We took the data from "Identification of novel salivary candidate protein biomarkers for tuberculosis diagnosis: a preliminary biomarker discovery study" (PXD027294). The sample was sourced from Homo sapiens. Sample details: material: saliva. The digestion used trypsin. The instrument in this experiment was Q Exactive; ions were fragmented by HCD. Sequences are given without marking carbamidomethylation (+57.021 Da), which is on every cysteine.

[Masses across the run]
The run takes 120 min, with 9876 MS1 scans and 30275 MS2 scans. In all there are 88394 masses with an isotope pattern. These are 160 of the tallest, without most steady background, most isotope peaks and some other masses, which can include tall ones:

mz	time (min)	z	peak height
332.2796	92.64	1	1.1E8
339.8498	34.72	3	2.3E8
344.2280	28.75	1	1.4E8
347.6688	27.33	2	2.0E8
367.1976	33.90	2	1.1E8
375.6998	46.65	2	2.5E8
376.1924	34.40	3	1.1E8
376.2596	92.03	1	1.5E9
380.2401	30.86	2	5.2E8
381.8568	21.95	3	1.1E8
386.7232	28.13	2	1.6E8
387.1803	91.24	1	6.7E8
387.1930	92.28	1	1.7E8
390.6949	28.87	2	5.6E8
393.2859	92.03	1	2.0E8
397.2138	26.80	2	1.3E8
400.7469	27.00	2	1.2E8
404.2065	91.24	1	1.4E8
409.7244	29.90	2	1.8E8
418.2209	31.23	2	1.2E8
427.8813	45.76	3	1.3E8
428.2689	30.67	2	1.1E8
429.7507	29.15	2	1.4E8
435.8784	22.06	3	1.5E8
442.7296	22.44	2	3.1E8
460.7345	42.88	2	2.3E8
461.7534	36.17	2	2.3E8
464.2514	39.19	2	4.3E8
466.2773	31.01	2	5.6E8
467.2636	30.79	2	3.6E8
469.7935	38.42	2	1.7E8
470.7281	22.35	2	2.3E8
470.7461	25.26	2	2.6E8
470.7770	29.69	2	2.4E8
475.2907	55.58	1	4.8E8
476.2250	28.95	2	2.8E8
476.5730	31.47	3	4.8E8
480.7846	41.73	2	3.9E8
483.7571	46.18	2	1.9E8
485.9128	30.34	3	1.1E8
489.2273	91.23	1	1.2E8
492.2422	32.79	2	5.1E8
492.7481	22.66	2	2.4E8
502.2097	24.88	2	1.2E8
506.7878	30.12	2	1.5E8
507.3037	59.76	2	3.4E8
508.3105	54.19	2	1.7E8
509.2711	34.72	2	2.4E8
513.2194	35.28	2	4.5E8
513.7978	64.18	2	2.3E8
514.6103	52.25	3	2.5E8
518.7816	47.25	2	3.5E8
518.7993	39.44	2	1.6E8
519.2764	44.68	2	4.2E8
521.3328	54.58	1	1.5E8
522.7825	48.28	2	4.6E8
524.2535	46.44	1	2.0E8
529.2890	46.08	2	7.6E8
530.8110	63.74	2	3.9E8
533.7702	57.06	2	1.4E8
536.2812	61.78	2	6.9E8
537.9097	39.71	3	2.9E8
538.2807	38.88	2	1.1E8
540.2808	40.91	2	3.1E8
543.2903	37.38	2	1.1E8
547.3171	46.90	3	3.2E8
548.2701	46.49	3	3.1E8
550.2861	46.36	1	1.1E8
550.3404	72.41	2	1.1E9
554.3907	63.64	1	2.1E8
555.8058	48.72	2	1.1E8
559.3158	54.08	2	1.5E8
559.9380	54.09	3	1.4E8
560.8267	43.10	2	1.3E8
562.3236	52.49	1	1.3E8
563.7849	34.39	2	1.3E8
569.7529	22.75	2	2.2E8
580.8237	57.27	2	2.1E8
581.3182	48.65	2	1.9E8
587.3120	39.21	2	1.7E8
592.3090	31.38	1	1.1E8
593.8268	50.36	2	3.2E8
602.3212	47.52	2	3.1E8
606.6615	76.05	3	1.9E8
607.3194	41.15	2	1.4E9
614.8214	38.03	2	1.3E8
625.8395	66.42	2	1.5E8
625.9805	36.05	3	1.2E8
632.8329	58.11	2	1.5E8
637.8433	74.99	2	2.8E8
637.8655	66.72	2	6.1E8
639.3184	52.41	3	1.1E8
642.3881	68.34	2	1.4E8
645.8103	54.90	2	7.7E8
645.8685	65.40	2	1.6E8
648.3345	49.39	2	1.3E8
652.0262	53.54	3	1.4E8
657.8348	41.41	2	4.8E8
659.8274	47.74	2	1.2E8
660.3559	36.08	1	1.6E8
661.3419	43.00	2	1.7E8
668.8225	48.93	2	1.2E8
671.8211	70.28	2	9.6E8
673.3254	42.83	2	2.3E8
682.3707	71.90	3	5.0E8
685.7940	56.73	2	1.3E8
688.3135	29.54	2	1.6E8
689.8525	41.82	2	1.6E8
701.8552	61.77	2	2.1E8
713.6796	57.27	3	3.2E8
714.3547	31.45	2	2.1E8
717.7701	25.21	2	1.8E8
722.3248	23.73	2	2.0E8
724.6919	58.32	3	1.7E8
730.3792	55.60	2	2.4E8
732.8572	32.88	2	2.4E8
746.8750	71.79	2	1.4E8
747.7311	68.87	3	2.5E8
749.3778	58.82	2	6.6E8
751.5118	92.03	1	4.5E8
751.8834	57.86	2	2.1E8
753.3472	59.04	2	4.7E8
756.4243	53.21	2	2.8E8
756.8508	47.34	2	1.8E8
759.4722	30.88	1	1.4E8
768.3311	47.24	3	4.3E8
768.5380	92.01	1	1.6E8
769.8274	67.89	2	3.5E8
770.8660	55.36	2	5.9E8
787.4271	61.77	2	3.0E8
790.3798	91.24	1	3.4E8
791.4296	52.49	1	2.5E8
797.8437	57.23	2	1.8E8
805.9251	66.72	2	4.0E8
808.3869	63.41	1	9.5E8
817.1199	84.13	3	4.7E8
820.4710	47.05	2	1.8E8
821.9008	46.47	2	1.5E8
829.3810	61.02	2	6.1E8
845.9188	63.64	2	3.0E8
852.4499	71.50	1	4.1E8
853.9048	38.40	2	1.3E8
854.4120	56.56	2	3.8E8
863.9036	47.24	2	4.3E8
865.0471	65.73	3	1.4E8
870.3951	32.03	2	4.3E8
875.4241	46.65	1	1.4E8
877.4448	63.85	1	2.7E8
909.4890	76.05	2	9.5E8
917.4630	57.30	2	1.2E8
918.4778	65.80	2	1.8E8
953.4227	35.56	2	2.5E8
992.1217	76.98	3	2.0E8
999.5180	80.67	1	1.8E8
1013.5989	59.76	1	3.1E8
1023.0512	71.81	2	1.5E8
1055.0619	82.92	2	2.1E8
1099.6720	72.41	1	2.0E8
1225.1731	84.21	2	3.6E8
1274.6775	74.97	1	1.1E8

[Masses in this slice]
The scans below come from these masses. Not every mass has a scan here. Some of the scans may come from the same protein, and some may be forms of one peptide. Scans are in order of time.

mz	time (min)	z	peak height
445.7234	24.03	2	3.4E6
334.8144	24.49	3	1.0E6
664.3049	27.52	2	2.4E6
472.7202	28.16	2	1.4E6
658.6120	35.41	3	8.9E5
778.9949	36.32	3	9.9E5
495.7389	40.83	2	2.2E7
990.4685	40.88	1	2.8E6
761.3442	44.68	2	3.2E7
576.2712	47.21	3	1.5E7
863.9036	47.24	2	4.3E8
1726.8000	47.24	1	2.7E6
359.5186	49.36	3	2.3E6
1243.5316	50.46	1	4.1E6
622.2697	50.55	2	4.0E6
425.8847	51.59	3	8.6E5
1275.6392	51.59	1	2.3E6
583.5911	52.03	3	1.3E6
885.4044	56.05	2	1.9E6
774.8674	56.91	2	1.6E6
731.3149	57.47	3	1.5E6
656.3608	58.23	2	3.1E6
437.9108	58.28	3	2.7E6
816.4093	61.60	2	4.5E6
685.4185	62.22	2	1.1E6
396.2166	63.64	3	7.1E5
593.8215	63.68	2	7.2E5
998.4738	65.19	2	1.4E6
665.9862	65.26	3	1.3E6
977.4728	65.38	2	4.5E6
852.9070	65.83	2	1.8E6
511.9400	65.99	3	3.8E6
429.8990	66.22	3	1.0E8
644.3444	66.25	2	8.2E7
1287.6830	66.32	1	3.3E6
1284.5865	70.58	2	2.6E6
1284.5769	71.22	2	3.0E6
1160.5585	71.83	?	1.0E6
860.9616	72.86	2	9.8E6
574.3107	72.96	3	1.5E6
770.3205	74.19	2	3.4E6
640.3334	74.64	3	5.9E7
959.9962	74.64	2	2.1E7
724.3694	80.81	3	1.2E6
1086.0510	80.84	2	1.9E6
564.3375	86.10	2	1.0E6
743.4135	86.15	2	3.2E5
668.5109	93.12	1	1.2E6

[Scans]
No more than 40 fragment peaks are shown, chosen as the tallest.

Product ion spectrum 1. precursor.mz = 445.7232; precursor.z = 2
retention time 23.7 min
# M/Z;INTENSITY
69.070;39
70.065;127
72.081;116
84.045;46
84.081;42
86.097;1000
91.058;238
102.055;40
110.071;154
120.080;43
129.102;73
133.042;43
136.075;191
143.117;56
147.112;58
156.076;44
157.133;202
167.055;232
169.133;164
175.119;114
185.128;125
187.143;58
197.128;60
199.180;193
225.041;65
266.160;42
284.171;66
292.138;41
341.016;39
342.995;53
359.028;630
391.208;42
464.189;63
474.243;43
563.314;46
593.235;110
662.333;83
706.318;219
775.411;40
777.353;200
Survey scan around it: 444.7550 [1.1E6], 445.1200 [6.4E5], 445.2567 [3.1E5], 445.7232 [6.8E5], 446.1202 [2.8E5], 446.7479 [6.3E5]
Leading candidate: IALECER (prob. 0.98)
What each peak is: 86.10: imm(L/I) | 706.32: y5 | 157.13: a2 | 777.35: y6 | 185.13: b2 | 175.12: y1 | 593.24: y4 | 464.19: y3 | 84.05: imm(E-H2O) | 133.04: imm(C(cam)) | 102.06: imm(E)

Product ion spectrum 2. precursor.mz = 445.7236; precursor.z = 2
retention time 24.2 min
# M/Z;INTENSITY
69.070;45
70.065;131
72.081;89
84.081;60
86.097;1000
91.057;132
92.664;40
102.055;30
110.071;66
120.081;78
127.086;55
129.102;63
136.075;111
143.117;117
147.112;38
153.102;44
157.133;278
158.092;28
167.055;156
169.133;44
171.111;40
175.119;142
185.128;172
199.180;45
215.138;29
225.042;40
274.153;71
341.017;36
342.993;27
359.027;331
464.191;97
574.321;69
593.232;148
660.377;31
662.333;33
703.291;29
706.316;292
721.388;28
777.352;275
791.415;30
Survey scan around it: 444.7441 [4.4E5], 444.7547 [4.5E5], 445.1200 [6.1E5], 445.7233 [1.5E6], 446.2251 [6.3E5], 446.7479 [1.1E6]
Same precursor as scan 1. Recurring here: that scan's b2, y1, y3, y4, y5 and y6.
Leading candidate: IALECER (prob. 0.99)
What each peak is: 86.10: imm(L/I) | 706.32: y5 | 157.13: a2 | 777.35: y6 | 185.13: b2 | 593.23: y4 | 175.12: y1 | 464.19: y3 | 102.06: imm(E) | 158.09: y1-NH3

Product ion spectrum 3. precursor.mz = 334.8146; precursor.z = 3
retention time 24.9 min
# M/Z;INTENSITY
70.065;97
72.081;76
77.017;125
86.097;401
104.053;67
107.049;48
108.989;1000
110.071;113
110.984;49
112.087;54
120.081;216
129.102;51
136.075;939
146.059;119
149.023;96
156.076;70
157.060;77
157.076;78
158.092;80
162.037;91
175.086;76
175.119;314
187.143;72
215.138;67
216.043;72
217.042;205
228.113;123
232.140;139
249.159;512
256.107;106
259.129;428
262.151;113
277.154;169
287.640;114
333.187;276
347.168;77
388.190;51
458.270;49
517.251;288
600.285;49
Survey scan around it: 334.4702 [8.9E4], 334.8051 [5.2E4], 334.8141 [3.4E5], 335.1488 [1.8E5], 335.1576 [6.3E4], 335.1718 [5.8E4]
Leading candidate: SSDYFGNGR (prob. 0.85)
What each peak is: 136.08: imm(Y) | 175.12: y1 | 120.08: imm(F) | 232.14: y2 | 158.09: y1-NH3 | 157.06: b2-H2O | 112.09: imm(R-NH3)

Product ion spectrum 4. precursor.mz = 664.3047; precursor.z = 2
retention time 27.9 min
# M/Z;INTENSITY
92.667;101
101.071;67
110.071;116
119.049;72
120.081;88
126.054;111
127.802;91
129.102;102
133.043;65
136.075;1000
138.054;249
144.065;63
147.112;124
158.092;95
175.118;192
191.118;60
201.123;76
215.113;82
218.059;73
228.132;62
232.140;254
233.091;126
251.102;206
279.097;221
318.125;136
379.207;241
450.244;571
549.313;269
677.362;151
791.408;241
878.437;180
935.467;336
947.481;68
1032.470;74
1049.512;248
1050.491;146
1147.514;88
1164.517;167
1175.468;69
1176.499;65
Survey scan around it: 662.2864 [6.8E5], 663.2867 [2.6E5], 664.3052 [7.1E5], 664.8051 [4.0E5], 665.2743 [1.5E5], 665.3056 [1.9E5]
Leading candidate: YDNGSNQVAFGR (prob. 0.99)
What each peak is: 136.08: imm(Y) | 450.24: y4 | 935.47: y9 | 549.31: y5 | 232.14: y2 | 1049.51: y10 | 379.21: y3 | 791.41: y7 | 279.10: b2 | 251.10: a2 | 175.12: y1 | 878.44: y8 | 1164.52: y11 | 677.36: y6 | 158.09: y1-NH3 | 120.08: imm(F) | 1147.51: y11-NH3 | 215.11: y2-NH3 | 1032.47: y10-NH3 | 101.07: imm(Q) | 228.13: internal QV

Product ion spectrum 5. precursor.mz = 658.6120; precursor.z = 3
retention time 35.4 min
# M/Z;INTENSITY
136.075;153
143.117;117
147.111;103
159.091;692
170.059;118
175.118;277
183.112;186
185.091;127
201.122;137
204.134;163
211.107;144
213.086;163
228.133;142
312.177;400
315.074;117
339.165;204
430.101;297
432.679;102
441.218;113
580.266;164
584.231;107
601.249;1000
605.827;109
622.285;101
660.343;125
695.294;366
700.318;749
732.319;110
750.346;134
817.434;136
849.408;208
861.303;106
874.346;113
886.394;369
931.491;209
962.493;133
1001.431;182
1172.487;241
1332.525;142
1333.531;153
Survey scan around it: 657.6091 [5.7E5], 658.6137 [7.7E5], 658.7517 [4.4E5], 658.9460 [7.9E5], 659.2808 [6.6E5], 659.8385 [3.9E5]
Leading candidate: INPDTTCGNDWVCEHR (prob. 0.99)
What each peak is: 601.25: y4 | 700.32: y5 | 159.09: imm(W) | 312.18: y2 | 886.39: y6 | 175.12: y1 | 1172.49: y9 | 1001.43: y7 | 213.09: internal PD | 1333.53: y10 13C | 211.11: b2-NH3 | 228.13: b2 | 1332.53: y10 | 185.09: internal PD-CO | 441.22: y3

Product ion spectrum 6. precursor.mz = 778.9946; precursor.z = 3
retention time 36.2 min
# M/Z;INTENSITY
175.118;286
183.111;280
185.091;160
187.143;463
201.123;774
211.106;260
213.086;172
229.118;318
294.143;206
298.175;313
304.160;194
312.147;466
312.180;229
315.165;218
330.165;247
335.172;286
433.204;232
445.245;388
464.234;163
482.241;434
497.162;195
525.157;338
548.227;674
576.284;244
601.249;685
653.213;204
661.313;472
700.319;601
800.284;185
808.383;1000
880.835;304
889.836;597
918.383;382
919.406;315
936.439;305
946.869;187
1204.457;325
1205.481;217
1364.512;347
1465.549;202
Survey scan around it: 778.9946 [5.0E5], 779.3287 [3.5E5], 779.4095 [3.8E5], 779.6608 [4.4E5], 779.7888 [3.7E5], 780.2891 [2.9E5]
Compared with scan 5, this peptide measures about 361.15 Da heavier. Recurring here: scan 5's y1, y2, y4 and y5.
Leading candidate: EVTINPDTTCGNDW(+31.99)VCEHR (prob. 0.90)
What each peak is: 201.12: a2 | 601.25: y4 | 700.32: y5 | 889.84: y14 2+ | 918.38: y6 | 1364.51: y10 | 1204.46: y9 | 229.12: b2 | 880.84: y14-H2O 2+ | 175.12: y1 | 211.11: b2-H2O | 330.17: b3 | 312.18: y2 | 1465.55: y11 | 946.87: y15 2+ | 213.09: internal PD | 185.09: internal PD-CO

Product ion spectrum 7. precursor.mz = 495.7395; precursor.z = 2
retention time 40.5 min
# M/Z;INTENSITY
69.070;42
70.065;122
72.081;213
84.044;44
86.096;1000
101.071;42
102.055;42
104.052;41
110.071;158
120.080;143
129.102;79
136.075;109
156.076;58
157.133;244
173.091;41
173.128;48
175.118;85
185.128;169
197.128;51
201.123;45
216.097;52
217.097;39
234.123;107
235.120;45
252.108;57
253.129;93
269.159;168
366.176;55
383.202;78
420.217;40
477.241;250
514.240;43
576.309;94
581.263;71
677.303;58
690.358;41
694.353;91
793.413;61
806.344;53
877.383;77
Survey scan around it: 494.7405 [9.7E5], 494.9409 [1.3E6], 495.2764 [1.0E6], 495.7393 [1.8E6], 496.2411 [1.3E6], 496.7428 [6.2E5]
Leading candidate: IAEYMNHL (prob. 0.99)
What each peak is: 86.10: imm(L/I) | 157.13: a2 | 185.13: b2 | 269.16: y2 | 110.07: imm(H) | 136.08: imm(Y) | 383.20: y3 | 877.38: y7 | 677.30: y5 | 252.11: internal NH | 366.18: y3-NH3 | 806.34: y6 | 84.04: imm(E-H2O) | 514.24: y4 | 102.06: imm(E) | 104.05: imm(M)

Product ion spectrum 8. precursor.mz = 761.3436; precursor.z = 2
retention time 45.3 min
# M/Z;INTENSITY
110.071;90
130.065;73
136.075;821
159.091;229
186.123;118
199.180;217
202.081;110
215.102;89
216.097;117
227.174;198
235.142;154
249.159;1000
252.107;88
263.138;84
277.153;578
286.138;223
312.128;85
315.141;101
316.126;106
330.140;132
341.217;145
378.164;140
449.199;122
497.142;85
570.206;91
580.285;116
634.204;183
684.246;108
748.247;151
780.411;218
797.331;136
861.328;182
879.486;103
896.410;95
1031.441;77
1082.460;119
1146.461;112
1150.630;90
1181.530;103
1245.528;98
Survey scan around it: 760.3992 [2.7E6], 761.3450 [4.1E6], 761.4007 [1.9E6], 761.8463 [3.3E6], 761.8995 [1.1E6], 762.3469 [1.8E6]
Leading candidate: IYVDAVINHM(+15.99)CGN (prob. 0.99)
What each peak is: 249.16: a2 | 136.08: imm(Y) | 277.15: b2 | 286.14: internal VDA | 634.20: y5 | 861.33: y7 | 235.14: internal YV-CO | 748.25: y6 | 378.16: internal YVD | 797.33: y7-CH4SO | 449.20: internal YVDA | 1082.46: y10-CH4SO | 1146.46: y10 | 684.25: y6-CH4SO | 1181.53: y11-CH4SO | 1245.53: y11 | 570.21: y5-CH4SO | 110.07: imm(H) | 215.10: internal VD | 252.11: internal NH | 497.14: y4 | 263.14: internal YV | 1031.44: y9

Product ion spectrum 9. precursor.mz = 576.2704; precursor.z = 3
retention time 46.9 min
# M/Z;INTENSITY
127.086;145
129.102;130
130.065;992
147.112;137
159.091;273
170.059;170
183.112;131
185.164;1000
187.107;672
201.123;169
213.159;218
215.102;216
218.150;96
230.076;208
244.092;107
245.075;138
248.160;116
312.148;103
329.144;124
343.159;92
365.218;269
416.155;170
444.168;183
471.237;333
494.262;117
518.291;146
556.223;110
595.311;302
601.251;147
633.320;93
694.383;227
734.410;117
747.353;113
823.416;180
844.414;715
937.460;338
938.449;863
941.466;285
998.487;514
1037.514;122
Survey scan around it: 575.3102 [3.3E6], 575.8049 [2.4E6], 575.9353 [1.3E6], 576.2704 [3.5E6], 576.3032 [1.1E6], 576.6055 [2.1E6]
Leading candidate: DVNDWVGPPNDNGVTK (prob. 0.99)
What each peak is: 844.41: y8 | 187.11: a2 | 998.49: y10 | 471.24: y9 2+ | 941.47: y9 | 159.09: imm(W) | 215.10: b2 | 444.17: b4 | 416.16: internal NDW | 518.29: y5 | 147.11: y1 | 129.10: y1-H2O | 329.14: b3 | 248.16: y2 | 747.35: y7 | 633.32: y6

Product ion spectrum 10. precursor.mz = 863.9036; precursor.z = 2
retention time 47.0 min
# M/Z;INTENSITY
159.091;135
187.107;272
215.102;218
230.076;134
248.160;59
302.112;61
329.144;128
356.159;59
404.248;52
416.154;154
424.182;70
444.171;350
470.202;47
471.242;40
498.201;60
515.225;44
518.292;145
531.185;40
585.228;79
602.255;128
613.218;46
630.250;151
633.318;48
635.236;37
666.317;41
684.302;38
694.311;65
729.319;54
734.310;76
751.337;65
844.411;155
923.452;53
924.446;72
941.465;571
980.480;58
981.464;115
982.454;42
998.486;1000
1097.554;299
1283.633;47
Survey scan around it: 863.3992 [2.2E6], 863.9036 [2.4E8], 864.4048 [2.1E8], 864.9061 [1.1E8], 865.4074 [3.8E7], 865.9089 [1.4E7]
Same neutral mass as scan 9, at another charge and at about the same time. Shared peaks include scan 9's b3, b4, y2, y5, y6, y8, y9 and y10.
Leading candidate: DVNDWVGPPNDNGVTK (prob. 0.99)
What each peak is: 998.49: y10 | 941.47: y9 | 444.17: b4 | 1097.55: y11 | 187.11: a2 | 215.10: b2 | 844.41: y8 | 416.15: internal NDW | 630.25: b5 | 518.29: y5 | 159.09: imm(W) | 230.08: internal ND | 602.26: a5 | 329.14: b3 | 981.46: y10-NH3 | 924.45: y9-NH3 | 424.18: internal PPND | 302.11: internal DW | 248.16: y2 | 980.48: y10-H2O | 729.32: b6 | 923.45: y9-H2O | 404.25: y4 | 633.32: y6 | 1283.63: y12 | 613.22: b5-NH3 | 515.23: internal VNDW

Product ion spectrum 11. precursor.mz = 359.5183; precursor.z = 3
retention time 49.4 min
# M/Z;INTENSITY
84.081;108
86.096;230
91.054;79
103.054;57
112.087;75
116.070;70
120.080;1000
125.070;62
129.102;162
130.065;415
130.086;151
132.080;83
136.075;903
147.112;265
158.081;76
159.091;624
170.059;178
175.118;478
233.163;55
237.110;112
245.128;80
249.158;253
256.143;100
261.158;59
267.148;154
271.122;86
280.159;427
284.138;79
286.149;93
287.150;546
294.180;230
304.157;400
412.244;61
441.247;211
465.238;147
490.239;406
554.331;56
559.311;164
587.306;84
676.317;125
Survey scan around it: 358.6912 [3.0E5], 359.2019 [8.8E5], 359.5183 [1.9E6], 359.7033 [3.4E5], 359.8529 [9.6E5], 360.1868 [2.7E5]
Leading candidate: FRPWWER (prob. 0.99)
What each peak is: 120.08: imm(F) | 159.09: imm(W) | 287.15: b2-NH3 | 175.12: y1 | 490.24: y3 | 304.16: y2 | 559.31: a4 | 465.24: y6 2+ | 676.32: y4 | 237.11: y3-NH3 2+ | 256.14: internal PW-CO | 286.15: y2-H2O | 587.31: b4 | 284.14: internal PW | 112.09: imm(R-NH3)

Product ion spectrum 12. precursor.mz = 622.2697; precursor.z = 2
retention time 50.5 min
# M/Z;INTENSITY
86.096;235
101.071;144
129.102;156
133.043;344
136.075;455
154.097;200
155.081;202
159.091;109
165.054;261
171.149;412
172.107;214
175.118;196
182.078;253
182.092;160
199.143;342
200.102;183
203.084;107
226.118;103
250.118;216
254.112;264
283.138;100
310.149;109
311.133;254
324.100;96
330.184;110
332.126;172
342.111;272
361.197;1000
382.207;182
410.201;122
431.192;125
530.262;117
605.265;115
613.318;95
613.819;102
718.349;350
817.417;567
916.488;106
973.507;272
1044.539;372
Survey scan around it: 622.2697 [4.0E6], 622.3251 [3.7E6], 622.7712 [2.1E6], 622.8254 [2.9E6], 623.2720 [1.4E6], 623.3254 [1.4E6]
Leading candidate: VVMAEVDGTCY (prob. 0.90)
What each peak is: 136.08: imm(Y) | 171.15: a2 | 133.04: imm(C(cam)) | 199.14: b2 | 342.11: y2 | 182.08: y1 | 332.13: internal MAE | 431.19: internal VMAE | 530.26: b5 | 330.18: b3 | 324.10: y2-H2O

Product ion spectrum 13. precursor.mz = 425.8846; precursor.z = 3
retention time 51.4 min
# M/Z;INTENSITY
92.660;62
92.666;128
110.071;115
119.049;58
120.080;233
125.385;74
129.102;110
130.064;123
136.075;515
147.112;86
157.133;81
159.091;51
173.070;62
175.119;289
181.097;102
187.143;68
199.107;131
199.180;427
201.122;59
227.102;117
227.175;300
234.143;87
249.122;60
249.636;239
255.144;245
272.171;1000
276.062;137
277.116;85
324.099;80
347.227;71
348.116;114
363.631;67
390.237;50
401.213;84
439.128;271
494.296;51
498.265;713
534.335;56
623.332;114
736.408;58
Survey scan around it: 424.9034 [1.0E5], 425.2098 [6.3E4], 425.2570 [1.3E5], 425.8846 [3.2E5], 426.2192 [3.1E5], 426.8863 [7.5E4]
Leading candidate: LLYCDLPEPR (prob. 0.99)
What each peak is: 272.17: y2 | 498.27: y4 | 136.08: imm(Y) | 199.18: a2 | 227.18: b2 | 175.12: y1 | 439.13: internal YCD | 255.14: y2-NH3 | 249.64: y4 2+ | 276.06: internal CD | 199.11: internal PE-CO | 227.10: internal PE | 401.21: y3 | 324.10: internal YC | 390.24: b3

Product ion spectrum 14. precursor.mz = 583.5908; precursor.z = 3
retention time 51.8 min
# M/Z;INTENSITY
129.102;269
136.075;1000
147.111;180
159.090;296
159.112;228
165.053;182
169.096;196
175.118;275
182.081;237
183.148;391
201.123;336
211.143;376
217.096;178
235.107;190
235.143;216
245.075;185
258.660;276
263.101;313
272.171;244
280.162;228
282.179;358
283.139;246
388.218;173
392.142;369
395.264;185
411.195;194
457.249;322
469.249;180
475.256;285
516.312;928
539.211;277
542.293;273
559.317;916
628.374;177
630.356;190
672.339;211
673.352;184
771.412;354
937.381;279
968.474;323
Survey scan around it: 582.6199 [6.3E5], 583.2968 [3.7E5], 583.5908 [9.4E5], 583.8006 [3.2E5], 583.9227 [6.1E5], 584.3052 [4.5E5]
Leading candidate: FDEFFSEGCAPGSK(+43.01)K (prob. 0.40)
What each peak is: 559.32: y5 | 392.14: b3 | 263.10: b2 | 539.21: b4 | 542.29: y5-NH3 | 129.10: y1-H2O | 280.16: y5 2+ | 235.11: a2 | 630.36: y6 | 147.11: y1 | 388.22: y3-NH3

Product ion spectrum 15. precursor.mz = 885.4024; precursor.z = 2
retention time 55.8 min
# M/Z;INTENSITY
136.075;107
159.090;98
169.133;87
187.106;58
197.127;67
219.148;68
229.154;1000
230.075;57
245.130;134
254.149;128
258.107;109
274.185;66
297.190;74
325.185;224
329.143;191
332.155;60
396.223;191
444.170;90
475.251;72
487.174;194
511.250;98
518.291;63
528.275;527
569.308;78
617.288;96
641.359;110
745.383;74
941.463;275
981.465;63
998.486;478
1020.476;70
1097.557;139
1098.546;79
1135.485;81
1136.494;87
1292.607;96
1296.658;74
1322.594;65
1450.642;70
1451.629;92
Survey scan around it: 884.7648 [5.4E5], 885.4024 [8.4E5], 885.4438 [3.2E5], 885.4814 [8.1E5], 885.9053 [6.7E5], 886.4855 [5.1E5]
Leading candidate: (+43.01)-DVNDWVGPPNDNGVTK (prob. 0.35)
What each peak is: 998.49: y10 | 941.46: y9 | 487.17: b4 | 329.14: internal VND | 1097.56: y11 | 254.15: internal VGP | 258.11: b2 | 159.09: imm(W) | 518.29: y5 | 981.47: y10-NH3

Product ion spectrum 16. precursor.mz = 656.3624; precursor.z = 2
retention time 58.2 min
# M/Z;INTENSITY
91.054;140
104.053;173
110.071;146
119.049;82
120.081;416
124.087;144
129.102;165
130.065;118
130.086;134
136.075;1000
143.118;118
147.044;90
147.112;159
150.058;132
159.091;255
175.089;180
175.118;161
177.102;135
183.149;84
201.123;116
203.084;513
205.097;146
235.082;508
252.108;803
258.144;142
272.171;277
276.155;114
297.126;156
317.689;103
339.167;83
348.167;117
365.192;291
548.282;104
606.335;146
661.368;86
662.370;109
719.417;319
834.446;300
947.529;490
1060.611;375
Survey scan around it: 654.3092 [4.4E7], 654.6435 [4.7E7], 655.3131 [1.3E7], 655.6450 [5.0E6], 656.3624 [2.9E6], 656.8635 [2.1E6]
Leading candidate: NHLIDIGVAGFR (prob. 0.99)
What each peak is: 252.11: b2 | 235.08: b2-NH3 | 947.53: y9 | 120.08: imm(F) | 1060.61: y10 | 719.42: y7 | 834.45: y8 | 365.19: b3 | 175.12: y1 | 110.07: imm(H) | 606.34: y6 | 205.10: internal GF | 177.10: internal GF-CO | 348.17: b3-NH3

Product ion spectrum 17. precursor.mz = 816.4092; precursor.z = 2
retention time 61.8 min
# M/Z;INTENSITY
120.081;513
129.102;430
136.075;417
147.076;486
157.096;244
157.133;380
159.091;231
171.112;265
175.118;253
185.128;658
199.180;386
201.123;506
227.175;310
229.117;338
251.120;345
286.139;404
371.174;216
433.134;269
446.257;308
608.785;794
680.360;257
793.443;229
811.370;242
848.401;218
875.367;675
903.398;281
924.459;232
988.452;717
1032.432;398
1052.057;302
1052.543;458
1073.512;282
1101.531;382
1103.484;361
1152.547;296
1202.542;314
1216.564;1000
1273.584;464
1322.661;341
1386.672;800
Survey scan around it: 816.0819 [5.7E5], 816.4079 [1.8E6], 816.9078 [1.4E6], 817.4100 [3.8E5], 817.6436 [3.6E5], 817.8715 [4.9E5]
Leading candidate: IAEYM(+15.99)NHLIDIGVAG (prob. 0.99)
What each peak is: 1216.56: b10 | 1386.67: b12 | 608.79: b10 2+ | 988.45: b8 | 875.37: b7 | 185.13: b2 | 147.08: y2 | 136.08: imm(Y) | 286.14: internal DIG | 1101.53: b9 | 157.13: a2 | 811.37: b7-CH4SO | 924.46: b8-CH4SO

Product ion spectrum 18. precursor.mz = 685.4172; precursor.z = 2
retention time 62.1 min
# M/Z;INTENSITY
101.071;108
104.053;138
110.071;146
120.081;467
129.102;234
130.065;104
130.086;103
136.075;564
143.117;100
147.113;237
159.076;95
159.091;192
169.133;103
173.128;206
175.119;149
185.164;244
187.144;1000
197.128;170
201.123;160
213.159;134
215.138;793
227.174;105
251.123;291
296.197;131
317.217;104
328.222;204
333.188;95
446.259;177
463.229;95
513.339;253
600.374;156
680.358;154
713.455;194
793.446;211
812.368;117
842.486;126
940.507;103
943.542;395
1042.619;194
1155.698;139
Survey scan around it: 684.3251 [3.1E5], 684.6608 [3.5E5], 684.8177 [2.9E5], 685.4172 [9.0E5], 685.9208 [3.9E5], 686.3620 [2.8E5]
Leading candidate: TIIVTELSPVVAK (prob. 0.99)
What each peak is: 187.14: a2 | 215.14: b2 | 943.54: y9 | 513.34: y5 | 185.16: internal IV-CO | 147.11: y1 | 129.10: y1-H2O | 328.22: b3 | 713.46: y7 | 1042.62: y10 | 197.13: b2-H2O | 201.12: y2-NH3 | 600.37: y6 | 1155.70: y11 | 213.16: internal IV | 296.20: internal PVV | 842.49: y8 | 227.17: internal II | 317.22: y3 | 130.09: y1-NH3

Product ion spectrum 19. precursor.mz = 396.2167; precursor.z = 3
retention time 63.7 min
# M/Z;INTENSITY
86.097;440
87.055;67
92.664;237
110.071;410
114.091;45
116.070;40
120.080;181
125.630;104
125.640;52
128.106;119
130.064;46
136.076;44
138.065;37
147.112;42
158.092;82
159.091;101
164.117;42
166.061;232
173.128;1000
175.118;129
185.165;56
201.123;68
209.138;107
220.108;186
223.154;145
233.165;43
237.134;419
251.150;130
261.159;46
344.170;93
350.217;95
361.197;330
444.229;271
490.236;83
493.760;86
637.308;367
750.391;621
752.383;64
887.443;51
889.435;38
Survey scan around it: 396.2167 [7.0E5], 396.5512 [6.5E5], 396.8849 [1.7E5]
Leading candidate: SIVHLFEWR (prob. 0.99)
What each peak is: 173.13: a2 | 750.39: y5 | 86.10: imm(L/I) | 237.13: internal VH | 110.07: imm(H) | 637.31: y4 | 361.20: y2 | 444.23: y6 2+ | 120.08: imm(F) | 223.15: internal HL-CO | 251.15: internal HL | 175.12: y1 | 209.14: internal VH-CO | 159.09: imm(W) | 350.22: internal IVH | 344.17: y2-NH3 | 493.76: y7 2+ | 490.24: y3 | 158.09: y1-NH3 | 201.12: b2 | 887.44: y6 | 261.16: internal LF | 233.17: internal LF-CO

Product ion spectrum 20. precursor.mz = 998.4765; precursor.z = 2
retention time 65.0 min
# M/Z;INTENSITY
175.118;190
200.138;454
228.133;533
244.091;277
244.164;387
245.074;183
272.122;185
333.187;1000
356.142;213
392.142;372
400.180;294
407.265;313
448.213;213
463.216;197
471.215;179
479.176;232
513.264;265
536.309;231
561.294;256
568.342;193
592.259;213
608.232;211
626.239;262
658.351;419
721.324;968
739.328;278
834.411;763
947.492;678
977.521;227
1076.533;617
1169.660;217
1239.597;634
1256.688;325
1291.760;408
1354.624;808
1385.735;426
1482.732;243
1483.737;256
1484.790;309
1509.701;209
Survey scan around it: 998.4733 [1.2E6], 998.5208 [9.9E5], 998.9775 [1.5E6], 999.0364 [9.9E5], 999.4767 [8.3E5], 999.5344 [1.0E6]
Leading candidate: NLNEK(+43.01)DYELLCLDGTR (prob. 0.90)
What each peak is: 333.19: y3 | 721.32: y6 | 1354.62: y11 | 834.41: y7 | 947.49: y8 | 1239.60: y10 | 1076.53: y9 | 228.13: b2 | 200.14: a2 | 739.33: b6-H2O | 244.09: internal NE | 561.29: y5 | 448.21: y4 | 175.12: y1 | 471.22: b4

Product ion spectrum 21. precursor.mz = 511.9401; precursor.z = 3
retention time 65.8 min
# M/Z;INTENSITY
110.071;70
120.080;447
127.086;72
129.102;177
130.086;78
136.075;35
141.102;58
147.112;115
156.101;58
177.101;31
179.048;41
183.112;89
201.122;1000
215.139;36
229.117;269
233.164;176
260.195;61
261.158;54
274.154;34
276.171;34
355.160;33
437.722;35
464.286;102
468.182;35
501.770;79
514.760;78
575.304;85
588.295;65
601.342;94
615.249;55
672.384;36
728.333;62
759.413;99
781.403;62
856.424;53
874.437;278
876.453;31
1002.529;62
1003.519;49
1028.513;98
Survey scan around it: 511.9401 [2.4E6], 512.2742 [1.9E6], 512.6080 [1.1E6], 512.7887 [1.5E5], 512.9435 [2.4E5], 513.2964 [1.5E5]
Leading candidate: not identified

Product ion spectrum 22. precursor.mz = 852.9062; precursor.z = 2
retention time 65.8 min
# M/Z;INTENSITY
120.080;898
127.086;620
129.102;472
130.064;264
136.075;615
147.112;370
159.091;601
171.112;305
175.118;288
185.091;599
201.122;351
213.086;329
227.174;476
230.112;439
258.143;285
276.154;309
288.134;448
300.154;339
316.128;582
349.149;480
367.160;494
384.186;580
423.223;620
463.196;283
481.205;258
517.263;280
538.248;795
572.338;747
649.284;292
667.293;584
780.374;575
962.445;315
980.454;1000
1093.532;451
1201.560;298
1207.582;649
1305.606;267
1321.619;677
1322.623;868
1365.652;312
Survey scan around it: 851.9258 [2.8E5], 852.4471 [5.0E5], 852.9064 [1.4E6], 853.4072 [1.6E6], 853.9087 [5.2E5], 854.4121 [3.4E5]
Leading candidate: DPK(+43.01)NNLEALEDFEK (prob. 0.90)
What each peak is: 980.45: y8 | 120.08: imm(F) | 1322.62: y11 13C | 538.25: y4 | 1321.62: y11 | 1207.58: y10 | 423.22: y3 | 185.09: a2 | 667.29: y5 | 384.19: b3 | 780.37: y6 | 367.16: b3-NH3 | 129.10: y1-H2O | 1093.53: y9 | 147.11: y1 | 213.09: b2 | 962.45: y8-H2O | 276.15: y2 | 649.28: y5-H2O | 258.14: y2-H2O | 481.21: b4-NH3

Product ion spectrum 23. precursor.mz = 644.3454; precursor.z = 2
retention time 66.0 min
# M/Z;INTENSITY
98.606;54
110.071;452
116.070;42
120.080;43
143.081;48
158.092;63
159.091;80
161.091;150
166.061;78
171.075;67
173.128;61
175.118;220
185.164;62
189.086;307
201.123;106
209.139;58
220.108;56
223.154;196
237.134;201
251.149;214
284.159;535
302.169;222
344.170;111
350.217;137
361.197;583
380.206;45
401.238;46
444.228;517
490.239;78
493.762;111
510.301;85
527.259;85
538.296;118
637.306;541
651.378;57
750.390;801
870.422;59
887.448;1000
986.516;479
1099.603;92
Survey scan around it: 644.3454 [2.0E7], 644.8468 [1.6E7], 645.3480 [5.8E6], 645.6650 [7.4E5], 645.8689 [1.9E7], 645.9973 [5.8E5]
Against scan 19, the neutral mass is about 101.05 Da heavier. Recurring here: that scan's y1, y2, y3, y4, y5, y6, y6 2+ and y7 2+. Shifted by that mass: that scan's b2 to 302.17 (b3 here).
Leading candidate: TSIVHLFEWR (prob. 0.99)
What each peak is: 887.45: y6 | 750.39: y5 | 361.20: y2 | 637.31: y4 | 284.16: b3-H2O | 444.23: y6 2+ | 986.52: y7 | 110.07: imm(H) | 189.09: b2 | 302.17: b3 | 175.12: y1 | 251.15: internal HL | 237.13: internal VH | 223.15: internal HL-CO | 161.09: a2 | 350.22: internal IVH | 538.30: b5 | 344.17: y2-NH3 | 493.76: y7 2+ | 201.12: internal SI | 1099.60: y8 | 510.30: a5 | 527.26: internal HLFE | 159.09: imm(W) | 490.24: y3 | 171.08: b2-H2O | 158.09: y1-NH3 | 173.13: internal SI-CO | 870.42: y6-NH3 | 209.14: internal VH-CO | 651.38: b6 | 401.24: b4 | 120.08: imm(F)

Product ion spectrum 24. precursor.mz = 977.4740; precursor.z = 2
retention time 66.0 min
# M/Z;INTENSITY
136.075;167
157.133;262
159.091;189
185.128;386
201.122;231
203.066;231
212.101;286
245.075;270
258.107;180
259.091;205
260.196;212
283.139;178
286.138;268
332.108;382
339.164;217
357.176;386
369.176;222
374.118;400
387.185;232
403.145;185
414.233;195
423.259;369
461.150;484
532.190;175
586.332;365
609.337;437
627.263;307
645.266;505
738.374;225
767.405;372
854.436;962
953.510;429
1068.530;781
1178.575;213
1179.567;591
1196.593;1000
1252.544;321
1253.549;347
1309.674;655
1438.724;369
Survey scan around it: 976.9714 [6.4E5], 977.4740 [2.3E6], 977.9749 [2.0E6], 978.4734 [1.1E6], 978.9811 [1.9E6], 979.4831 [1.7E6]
Leading candidate: LASDEEIQDVSGTWYLK (prob. 0.99)
What each peak is: 1196.59: y10 | 854.44: y7 | 1068.53: y9 | 1309.67: y11 | 1179.57: y10-NH3 | 645.27: b6 | 461.15: internal SDEE | 609.34: y4 | 953.51: y8 | 374.12: internal DEE | 185.13: b2 | 357.18: internal IQD | 332.11: internal SDE | 767.41: y6 | 1438.72: y12 | 423.26: y3 | 627.26: b6-H2O | 245.08: internal DE | 157.13: a2 | 387.19: b4 | 203.07: internal SD | 369.18: b4-H2O | 1178.58: y10-H2O | 260.20: y2 | 259.09: internal EE | 159.09: imm(W) | 403.15: internal ASDE | 136.08: imm(Y)

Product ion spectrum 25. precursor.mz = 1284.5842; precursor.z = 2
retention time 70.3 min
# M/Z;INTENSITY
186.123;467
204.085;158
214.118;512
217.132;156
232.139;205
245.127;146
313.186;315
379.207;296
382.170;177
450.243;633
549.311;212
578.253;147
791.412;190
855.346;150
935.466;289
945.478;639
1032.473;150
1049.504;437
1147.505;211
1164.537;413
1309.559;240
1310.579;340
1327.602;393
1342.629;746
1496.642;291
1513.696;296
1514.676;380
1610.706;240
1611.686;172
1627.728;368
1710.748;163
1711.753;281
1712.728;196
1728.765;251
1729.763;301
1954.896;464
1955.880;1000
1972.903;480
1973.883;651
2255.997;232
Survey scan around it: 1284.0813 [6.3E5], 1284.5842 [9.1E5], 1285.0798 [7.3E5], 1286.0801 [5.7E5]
Leading candidate: no peptide assigned

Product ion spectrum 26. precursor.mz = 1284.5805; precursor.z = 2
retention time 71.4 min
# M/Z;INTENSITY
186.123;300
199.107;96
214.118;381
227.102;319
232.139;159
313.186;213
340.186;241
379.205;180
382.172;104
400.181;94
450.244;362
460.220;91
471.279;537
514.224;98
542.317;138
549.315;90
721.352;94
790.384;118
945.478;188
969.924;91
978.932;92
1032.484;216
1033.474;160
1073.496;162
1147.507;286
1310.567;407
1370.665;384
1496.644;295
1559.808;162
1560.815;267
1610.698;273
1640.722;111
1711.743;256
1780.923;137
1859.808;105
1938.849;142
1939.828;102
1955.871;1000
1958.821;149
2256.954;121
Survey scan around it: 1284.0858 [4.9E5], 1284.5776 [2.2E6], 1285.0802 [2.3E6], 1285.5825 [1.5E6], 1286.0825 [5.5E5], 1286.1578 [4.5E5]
Leading candidate: NVVDGQPFTNWYDNGSN(-17.03)QVAFGR (prob. 0.30); or NVVDGQPFTNWYDN(-17.03)GSNQVAFGR (prob. 0.30); or NVVDGQPFTNWYDNGSNQ(-17.03)VAFGR (prob. 0.15)
Positional isomers that this scan does not fully resolve.
What each peak is (first sequence): 1955.87: y17 | 1310.57: y12 | 214.12: b2 | 450.24: y4 | 186.12: a2 | 1496.64: y13 | 1147.51: y11 | 1610.70: y14 | 1711.74: y15 | 1032.48: y10 | 313.19: b3 | 379.21: y3 | 232.14: y2 | 1938.85: y17-NH3 | 400.18: internal VDGQ | 460.22: internal PFTN | 969.92: y17-NH3 2+ | 549.32: y5

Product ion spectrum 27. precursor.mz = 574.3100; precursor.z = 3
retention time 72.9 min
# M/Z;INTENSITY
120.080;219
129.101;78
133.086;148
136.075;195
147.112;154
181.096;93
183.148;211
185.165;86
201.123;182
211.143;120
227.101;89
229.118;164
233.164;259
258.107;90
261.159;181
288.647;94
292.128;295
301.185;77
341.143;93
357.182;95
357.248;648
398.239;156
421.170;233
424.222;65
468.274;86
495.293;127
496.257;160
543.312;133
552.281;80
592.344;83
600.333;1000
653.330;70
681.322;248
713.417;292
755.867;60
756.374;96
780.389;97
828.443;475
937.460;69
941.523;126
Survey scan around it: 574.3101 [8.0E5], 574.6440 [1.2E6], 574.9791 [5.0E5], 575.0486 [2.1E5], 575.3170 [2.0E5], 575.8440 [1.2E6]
Leading candidate: FIYQEVIDLGGEPIK (prob. 0.99)
What each peak is: 600.33: y6 | 357.25: y3 | 828.44: y8 | 292.13: internal YQ | 713.42: y7 | 233.16: a2 | 681.32: b5 | 421.17: internal YQE | 120.08: imm(F) | 183.15: internal PI-CO | 136.08: imm(Y) | 201.12: internal EV-CO | 261.16: b2 | 229.12: internal EV | 147.11: y1 | 543.31: y5 | 941.52: y9 | 211.14: internal PI | 780.39: b6 | 341.14: internal GGEP | 258.11: internal QE | 227.10: internal EP | 552.28: b4 | 129.10: y1-H2O | 653.33: a5 | 424.22: b3

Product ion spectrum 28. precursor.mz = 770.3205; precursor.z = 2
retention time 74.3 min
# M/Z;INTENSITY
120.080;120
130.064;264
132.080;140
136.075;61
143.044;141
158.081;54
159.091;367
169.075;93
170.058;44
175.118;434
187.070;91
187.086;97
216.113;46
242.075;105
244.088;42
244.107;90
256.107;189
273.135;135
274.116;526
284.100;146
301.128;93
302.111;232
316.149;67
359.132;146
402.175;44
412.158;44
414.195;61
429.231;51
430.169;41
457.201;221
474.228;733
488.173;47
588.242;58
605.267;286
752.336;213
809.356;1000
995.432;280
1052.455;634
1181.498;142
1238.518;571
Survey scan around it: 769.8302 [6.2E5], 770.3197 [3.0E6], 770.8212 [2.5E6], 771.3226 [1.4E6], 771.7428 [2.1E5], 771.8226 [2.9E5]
Leading candidate: N(+0.98)WGEGWGFMPSDR (prob. 0.98)
What each peak is: 809.36: y7 | 474.23: y4 | 1052.46: y9 | 1238.52: y11 | 274.12: a2 | 175.12: y1 | 159.09: imm(W) | 605.27: y5 | 995.43: y8 | 302.11: b2 | 457.20: y4-NH3 | 752.34: y6 | 359.13: b3 | 284.10: b2-H2O | 1181.50: y10 | 120.08: imm(F) | 301.13: internal GWG | 187.07: internal GE | 244.11: internal WG | 588.24: y5-NH3 | 488.17: b4 | 216.11: internal WG-CO | 430.17: internal WGEG

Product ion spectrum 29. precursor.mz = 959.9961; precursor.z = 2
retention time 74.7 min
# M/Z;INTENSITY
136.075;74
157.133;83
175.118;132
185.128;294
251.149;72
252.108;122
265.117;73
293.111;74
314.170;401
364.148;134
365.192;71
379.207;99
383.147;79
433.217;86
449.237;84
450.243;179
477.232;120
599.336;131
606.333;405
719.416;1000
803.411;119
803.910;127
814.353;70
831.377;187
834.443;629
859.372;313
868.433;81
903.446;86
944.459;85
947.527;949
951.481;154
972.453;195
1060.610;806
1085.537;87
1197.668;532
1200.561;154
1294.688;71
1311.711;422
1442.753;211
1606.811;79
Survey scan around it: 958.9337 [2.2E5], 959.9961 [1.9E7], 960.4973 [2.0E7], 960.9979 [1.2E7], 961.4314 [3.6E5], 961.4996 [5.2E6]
Relative to scan 16, the neutral mass is about 607.27 Da heavier. The peaks in common include scan 16's y1, y6, y7, y8, y9 and y10. Moved by the same mass: scan 16's b2 to 859.37 (b7 here), b3 to 972.45 (b8 here).
Leading candidate: IAEYMNHLIDIGVAGFR (prob. 0.99)
What each peak is: 719.42: y7 | 947.53: y9 | 1060.61: y10 | 834.44: y8 | 1197.67: y11 | 1311.71: y12 | 606.33: y6 | 314.17: b3 | 859.37: b7 | 185.13: b2 | 1442.75: y13 | 972.45: b8 | 831.38: a7 | 450.24: y4 | 951.48: precursor-NH3 2+ | 1200.56: b10 | 364.15: internal AEY | 175.12: y1 | 599.34: y11 2+ | 803.91: y14 2+ 13C | 252.11: internal NH | 477.23: b4 | 803.41: y14 2+ | 379.21: y3 | 1085.54: b9 | 433.22: y4-NH3 | 903.45: y16 2+ | 944.46: a8 | 449.24: a4 | 157.13: a2 | 383.15: internal MNH | 293.11: internal EY | 136.08: imm(Y) | 265.12: internal EY-CO | 251.15: internal HL | 1294.69: y12-NH3 | 365.19: internal NHL

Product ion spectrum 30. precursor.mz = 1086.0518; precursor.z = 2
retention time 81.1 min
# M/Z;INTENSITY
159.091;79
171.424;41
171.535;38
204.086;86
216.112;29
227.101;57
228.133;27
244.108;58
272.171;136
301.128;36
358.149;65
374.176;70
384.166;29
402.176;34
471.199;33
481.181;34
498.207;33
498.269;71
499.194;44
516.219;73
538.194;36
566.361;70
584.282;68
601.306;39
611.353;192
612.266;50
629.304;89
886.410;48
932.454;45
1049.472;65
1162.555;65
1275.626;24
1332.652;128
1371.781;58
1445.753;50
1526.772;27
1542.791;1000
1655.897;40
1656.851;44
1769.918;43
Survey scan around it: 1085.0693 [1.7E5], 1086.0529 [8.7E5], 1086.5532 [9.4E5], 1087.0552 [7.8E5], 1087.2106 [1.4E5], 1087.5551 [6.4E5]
Leading candidate: SAGWNIPIGLLYCDLPEPR (prob. 0.99)
What each peak is: 1542.79: y13 | 611.35: y5 | 272.17: y2 | 1332.65: y11 | 629.30: b6 | 159.09: imm(W) | 516.22: b5 | 498.27: y4 | 358.15: internal GWN | 1162.56: y9 | 1049.47: y8 | 244.11: internal GW | 227.10: internal PE | 612.27: b6-NH3 | 886.41: y7 | 499.19: b5-NH3 | 1769.92: y15 | 1655.90: y14 | 601.31: a6 | 301.13: internal WN | 402.18: b4 | 498.21: b5-H2O | 216.11: internal GW-CO | 384.17: b4-H2O | 228.13: internal NI | 1275.63: y10

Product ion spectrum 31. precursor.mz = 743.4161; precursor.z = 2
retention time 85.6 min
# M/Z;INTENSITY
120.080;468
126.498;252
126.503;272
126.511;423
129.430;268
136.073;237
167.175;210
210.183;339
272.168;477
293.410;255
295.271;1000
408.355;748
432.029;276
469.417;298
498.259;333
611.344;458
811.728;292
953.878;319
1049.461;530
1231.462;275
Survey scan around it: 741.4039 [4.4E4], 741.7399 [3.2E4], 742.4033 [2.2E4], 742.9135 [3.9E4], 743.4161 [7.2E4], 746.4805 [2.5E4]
Leading candidate: none found

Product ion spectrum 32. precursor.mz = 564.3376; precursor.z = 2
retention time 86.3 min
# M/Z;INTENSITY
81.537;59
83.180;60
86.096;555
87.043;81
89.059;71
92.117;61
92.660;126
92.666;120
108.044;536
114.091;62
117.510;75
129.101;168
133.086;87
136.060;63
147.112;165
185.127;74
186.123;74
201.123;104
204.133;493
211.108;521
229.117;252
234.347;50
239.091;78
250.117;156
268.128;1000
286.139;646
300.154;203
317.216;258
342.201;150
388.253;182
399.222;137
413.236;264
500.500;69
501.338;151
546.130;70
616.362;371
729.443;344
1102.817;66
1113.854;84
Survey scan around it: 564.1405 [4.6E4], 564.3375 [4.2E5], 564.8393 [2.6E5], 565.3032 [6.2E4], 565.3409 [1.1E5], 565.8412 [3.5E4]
Leading candidate: (+27.99)-LSGLLDLALGK (prob. 0.80); or LS(+27.99)GLLDLALGK (prob. 0.10)
Positional isomers that this scan does not fully resolve.
What each peak is (first sequence): 268.13: b3-H2O | 286.14: b3 | 86.10: imm(L/I) | 211.11: b2-H2O | 204.13: y2 | 616.36: y6 | 729.44: y7 | 413.24: internal LDLA | 317.22: y3 | 229.12: b2 | 300.15: internal DLA | 388.25: y4 | 129.10: y1-H2O | 147.11: y1 | 501.34: y5 | 342.20: internal LLD | 399.22: b4 | 201.12: a2 | 185.13: internal LA | 186.12: y2-H2O | 114.09: a1

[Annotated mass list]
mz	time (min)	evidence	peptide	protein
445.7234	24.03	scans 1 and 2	IALECER	AMY1A (or a close relative)
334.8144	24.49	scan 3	SSDYFGNGR	AMY1A (or a close relative)
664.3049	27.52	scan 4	YDNGSNQVAFGR	AMY1A (or a close relative)
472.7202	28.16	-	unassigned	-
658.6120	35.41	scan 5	INPDTTCGNDWVCEHR	AMY1A (or a close relative)
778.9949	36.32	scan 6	EVTINPDTTCGNDW(+31.99)VCEHR	AMY1A (or a close relative)
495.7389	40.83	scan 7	IAEYMNHL	AMY1A (or a close relative)
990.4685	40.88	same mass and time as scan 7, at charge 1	IAEYMNHL	AMY1A (or a close relative)
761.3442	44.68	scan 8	IYVDAVINHM(+15.99)CGN	AMY1A (or a close relative)
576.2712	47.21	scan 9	DVNDWVGPPNDNGVTK	AMY1A
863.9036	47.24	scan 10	DVNDWVGPPNDNGVTK	AMY1A
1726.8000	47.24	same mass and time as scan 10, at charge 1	DVNDWVGPPNDNGVTK	AMY1A
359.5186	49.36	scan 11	FRPWWER	AMY1A (or a close relative)
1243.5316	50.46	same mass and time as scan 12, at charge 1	VVMAEVDGTCY	IGHA1
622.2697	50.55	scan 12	VVMAEVDGTCY	IGHA1
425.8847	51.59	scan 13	LLYCDLPEPR	TF
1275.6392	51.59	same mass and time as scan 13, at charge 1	LLYCDLPEPR	TF
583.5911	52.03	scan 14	FDEFFSEGCAPGSK(+43.01)K (only a guess)	TF, if the peptide is right
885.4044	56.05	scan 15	(+43.01)-DVNDWVGPPNDNGVTK (only a guess)	AMY1A, if the peptide is right
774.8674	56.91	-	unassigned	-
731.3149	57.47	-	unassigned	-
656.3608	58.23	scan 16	NHLIDIGVAGFR	AMY1A (or a close relative)
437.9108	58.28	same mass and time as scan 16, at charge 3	NHLIDIGVAGFR	AMY1A (or a close relative)
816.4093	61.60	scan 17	IAEYM(+15.99)NHLIDIGVAG	AMY1A (or a close relative)
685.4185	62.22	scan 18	TIIVTELSPVVAK	CEACAM1
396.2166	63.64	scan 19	SIVHLFEWR	AMY1A (or a close relative)
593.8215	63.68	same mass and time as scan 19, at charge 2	SIVHLFEWR	AMY1A (or a close relative)
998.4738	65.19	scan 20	NLNEK(+43.01)DYELLCLDGTR	TF
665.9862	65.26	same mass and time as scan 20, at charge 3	NLNEK(+43.01)DYELLCLDGTR	TF
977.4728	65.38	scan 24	LASDEEIQDVSGTWYLK	LCN1 (or a close relative)
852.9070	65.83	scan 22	DPK(+43.01)NNLEALEDFEK	LCN1
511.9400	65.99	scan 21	unassigned	-
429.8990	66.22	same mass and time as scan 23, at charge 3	TSIVHLFEWR	AMY1A (or a close relative)
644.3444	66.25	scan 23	TSIVHLFEWR	AMY1A (or a close relative)
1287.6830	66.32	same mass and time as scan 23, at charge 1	TSIVHLFEWR	AMY1A (or a close relative)
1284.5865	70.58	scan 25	unassigned	-
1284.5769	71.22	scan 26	NVVDGQPFTNWYDNGSN(-17.03)QVAFGR (only a guess)	AMY1A (or a close relative), if the peptide is right
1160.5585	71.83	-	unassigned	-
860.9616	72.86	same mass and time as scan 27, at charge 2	FIYQEVIDLGGEPIK	AMY1A (or a close relative)
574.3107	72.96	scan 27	FIYQEVIDLGGEPIK	AMY1A (or a close relative)
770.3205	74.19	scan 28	N(+0.98)WGEGWGFMPSDR	AMY1A (or a close relative)
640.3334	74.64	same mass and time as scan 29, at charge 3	IAEYMNHLIDIGVAGFR	AMY1A (or a close relative)
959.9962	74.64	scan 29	IAEYMNHLIDIGVAGFR	AMY1A (or a close relative)
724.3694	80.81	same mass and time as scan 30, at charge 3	SAGWNIPIGLLYCDLPEPR	TF
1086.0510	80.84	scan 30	SAGWNIPIGLLYCDLPEPR	TF
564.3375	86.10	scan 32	(+27.99)-LSGLLDLALGK (site uncertain)	AMY1A
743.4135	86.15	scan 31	unassigned	-
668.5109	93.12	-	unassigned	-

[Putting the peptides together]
- Scans 1, 2, 3, 4, 5, 6, 7, 8, 9, 10, 11, 16, 17, 19, 23, 27, 28, 29 and 32: 17 peptides of Alpha-amylase 1A (AMY1A, P0DUB6). These scans cover residues 26-35, 39-45, 70-76, 108-120, 177-187, 194-210, 244-267, 294-306, 368-402 and 425-436 of its 511 residues. 15 of the peptides could also come from a close relative. Scans 15 and 26 may belong here too.
- Scans 13, 20 and 30: 3 peptides of Serotransferrin (TF, P02787). These scans cover residues 144-162 and 572-587 of its 698 residues. Scan 14 may belong here too.
- Scans 22 and 24: 2 peptides of Lipocalin-1 (LCN1, P31025). These scans cover residues 22-38 and 137-150 of its 176 residues. 1 of the peptides could also come from a close relative.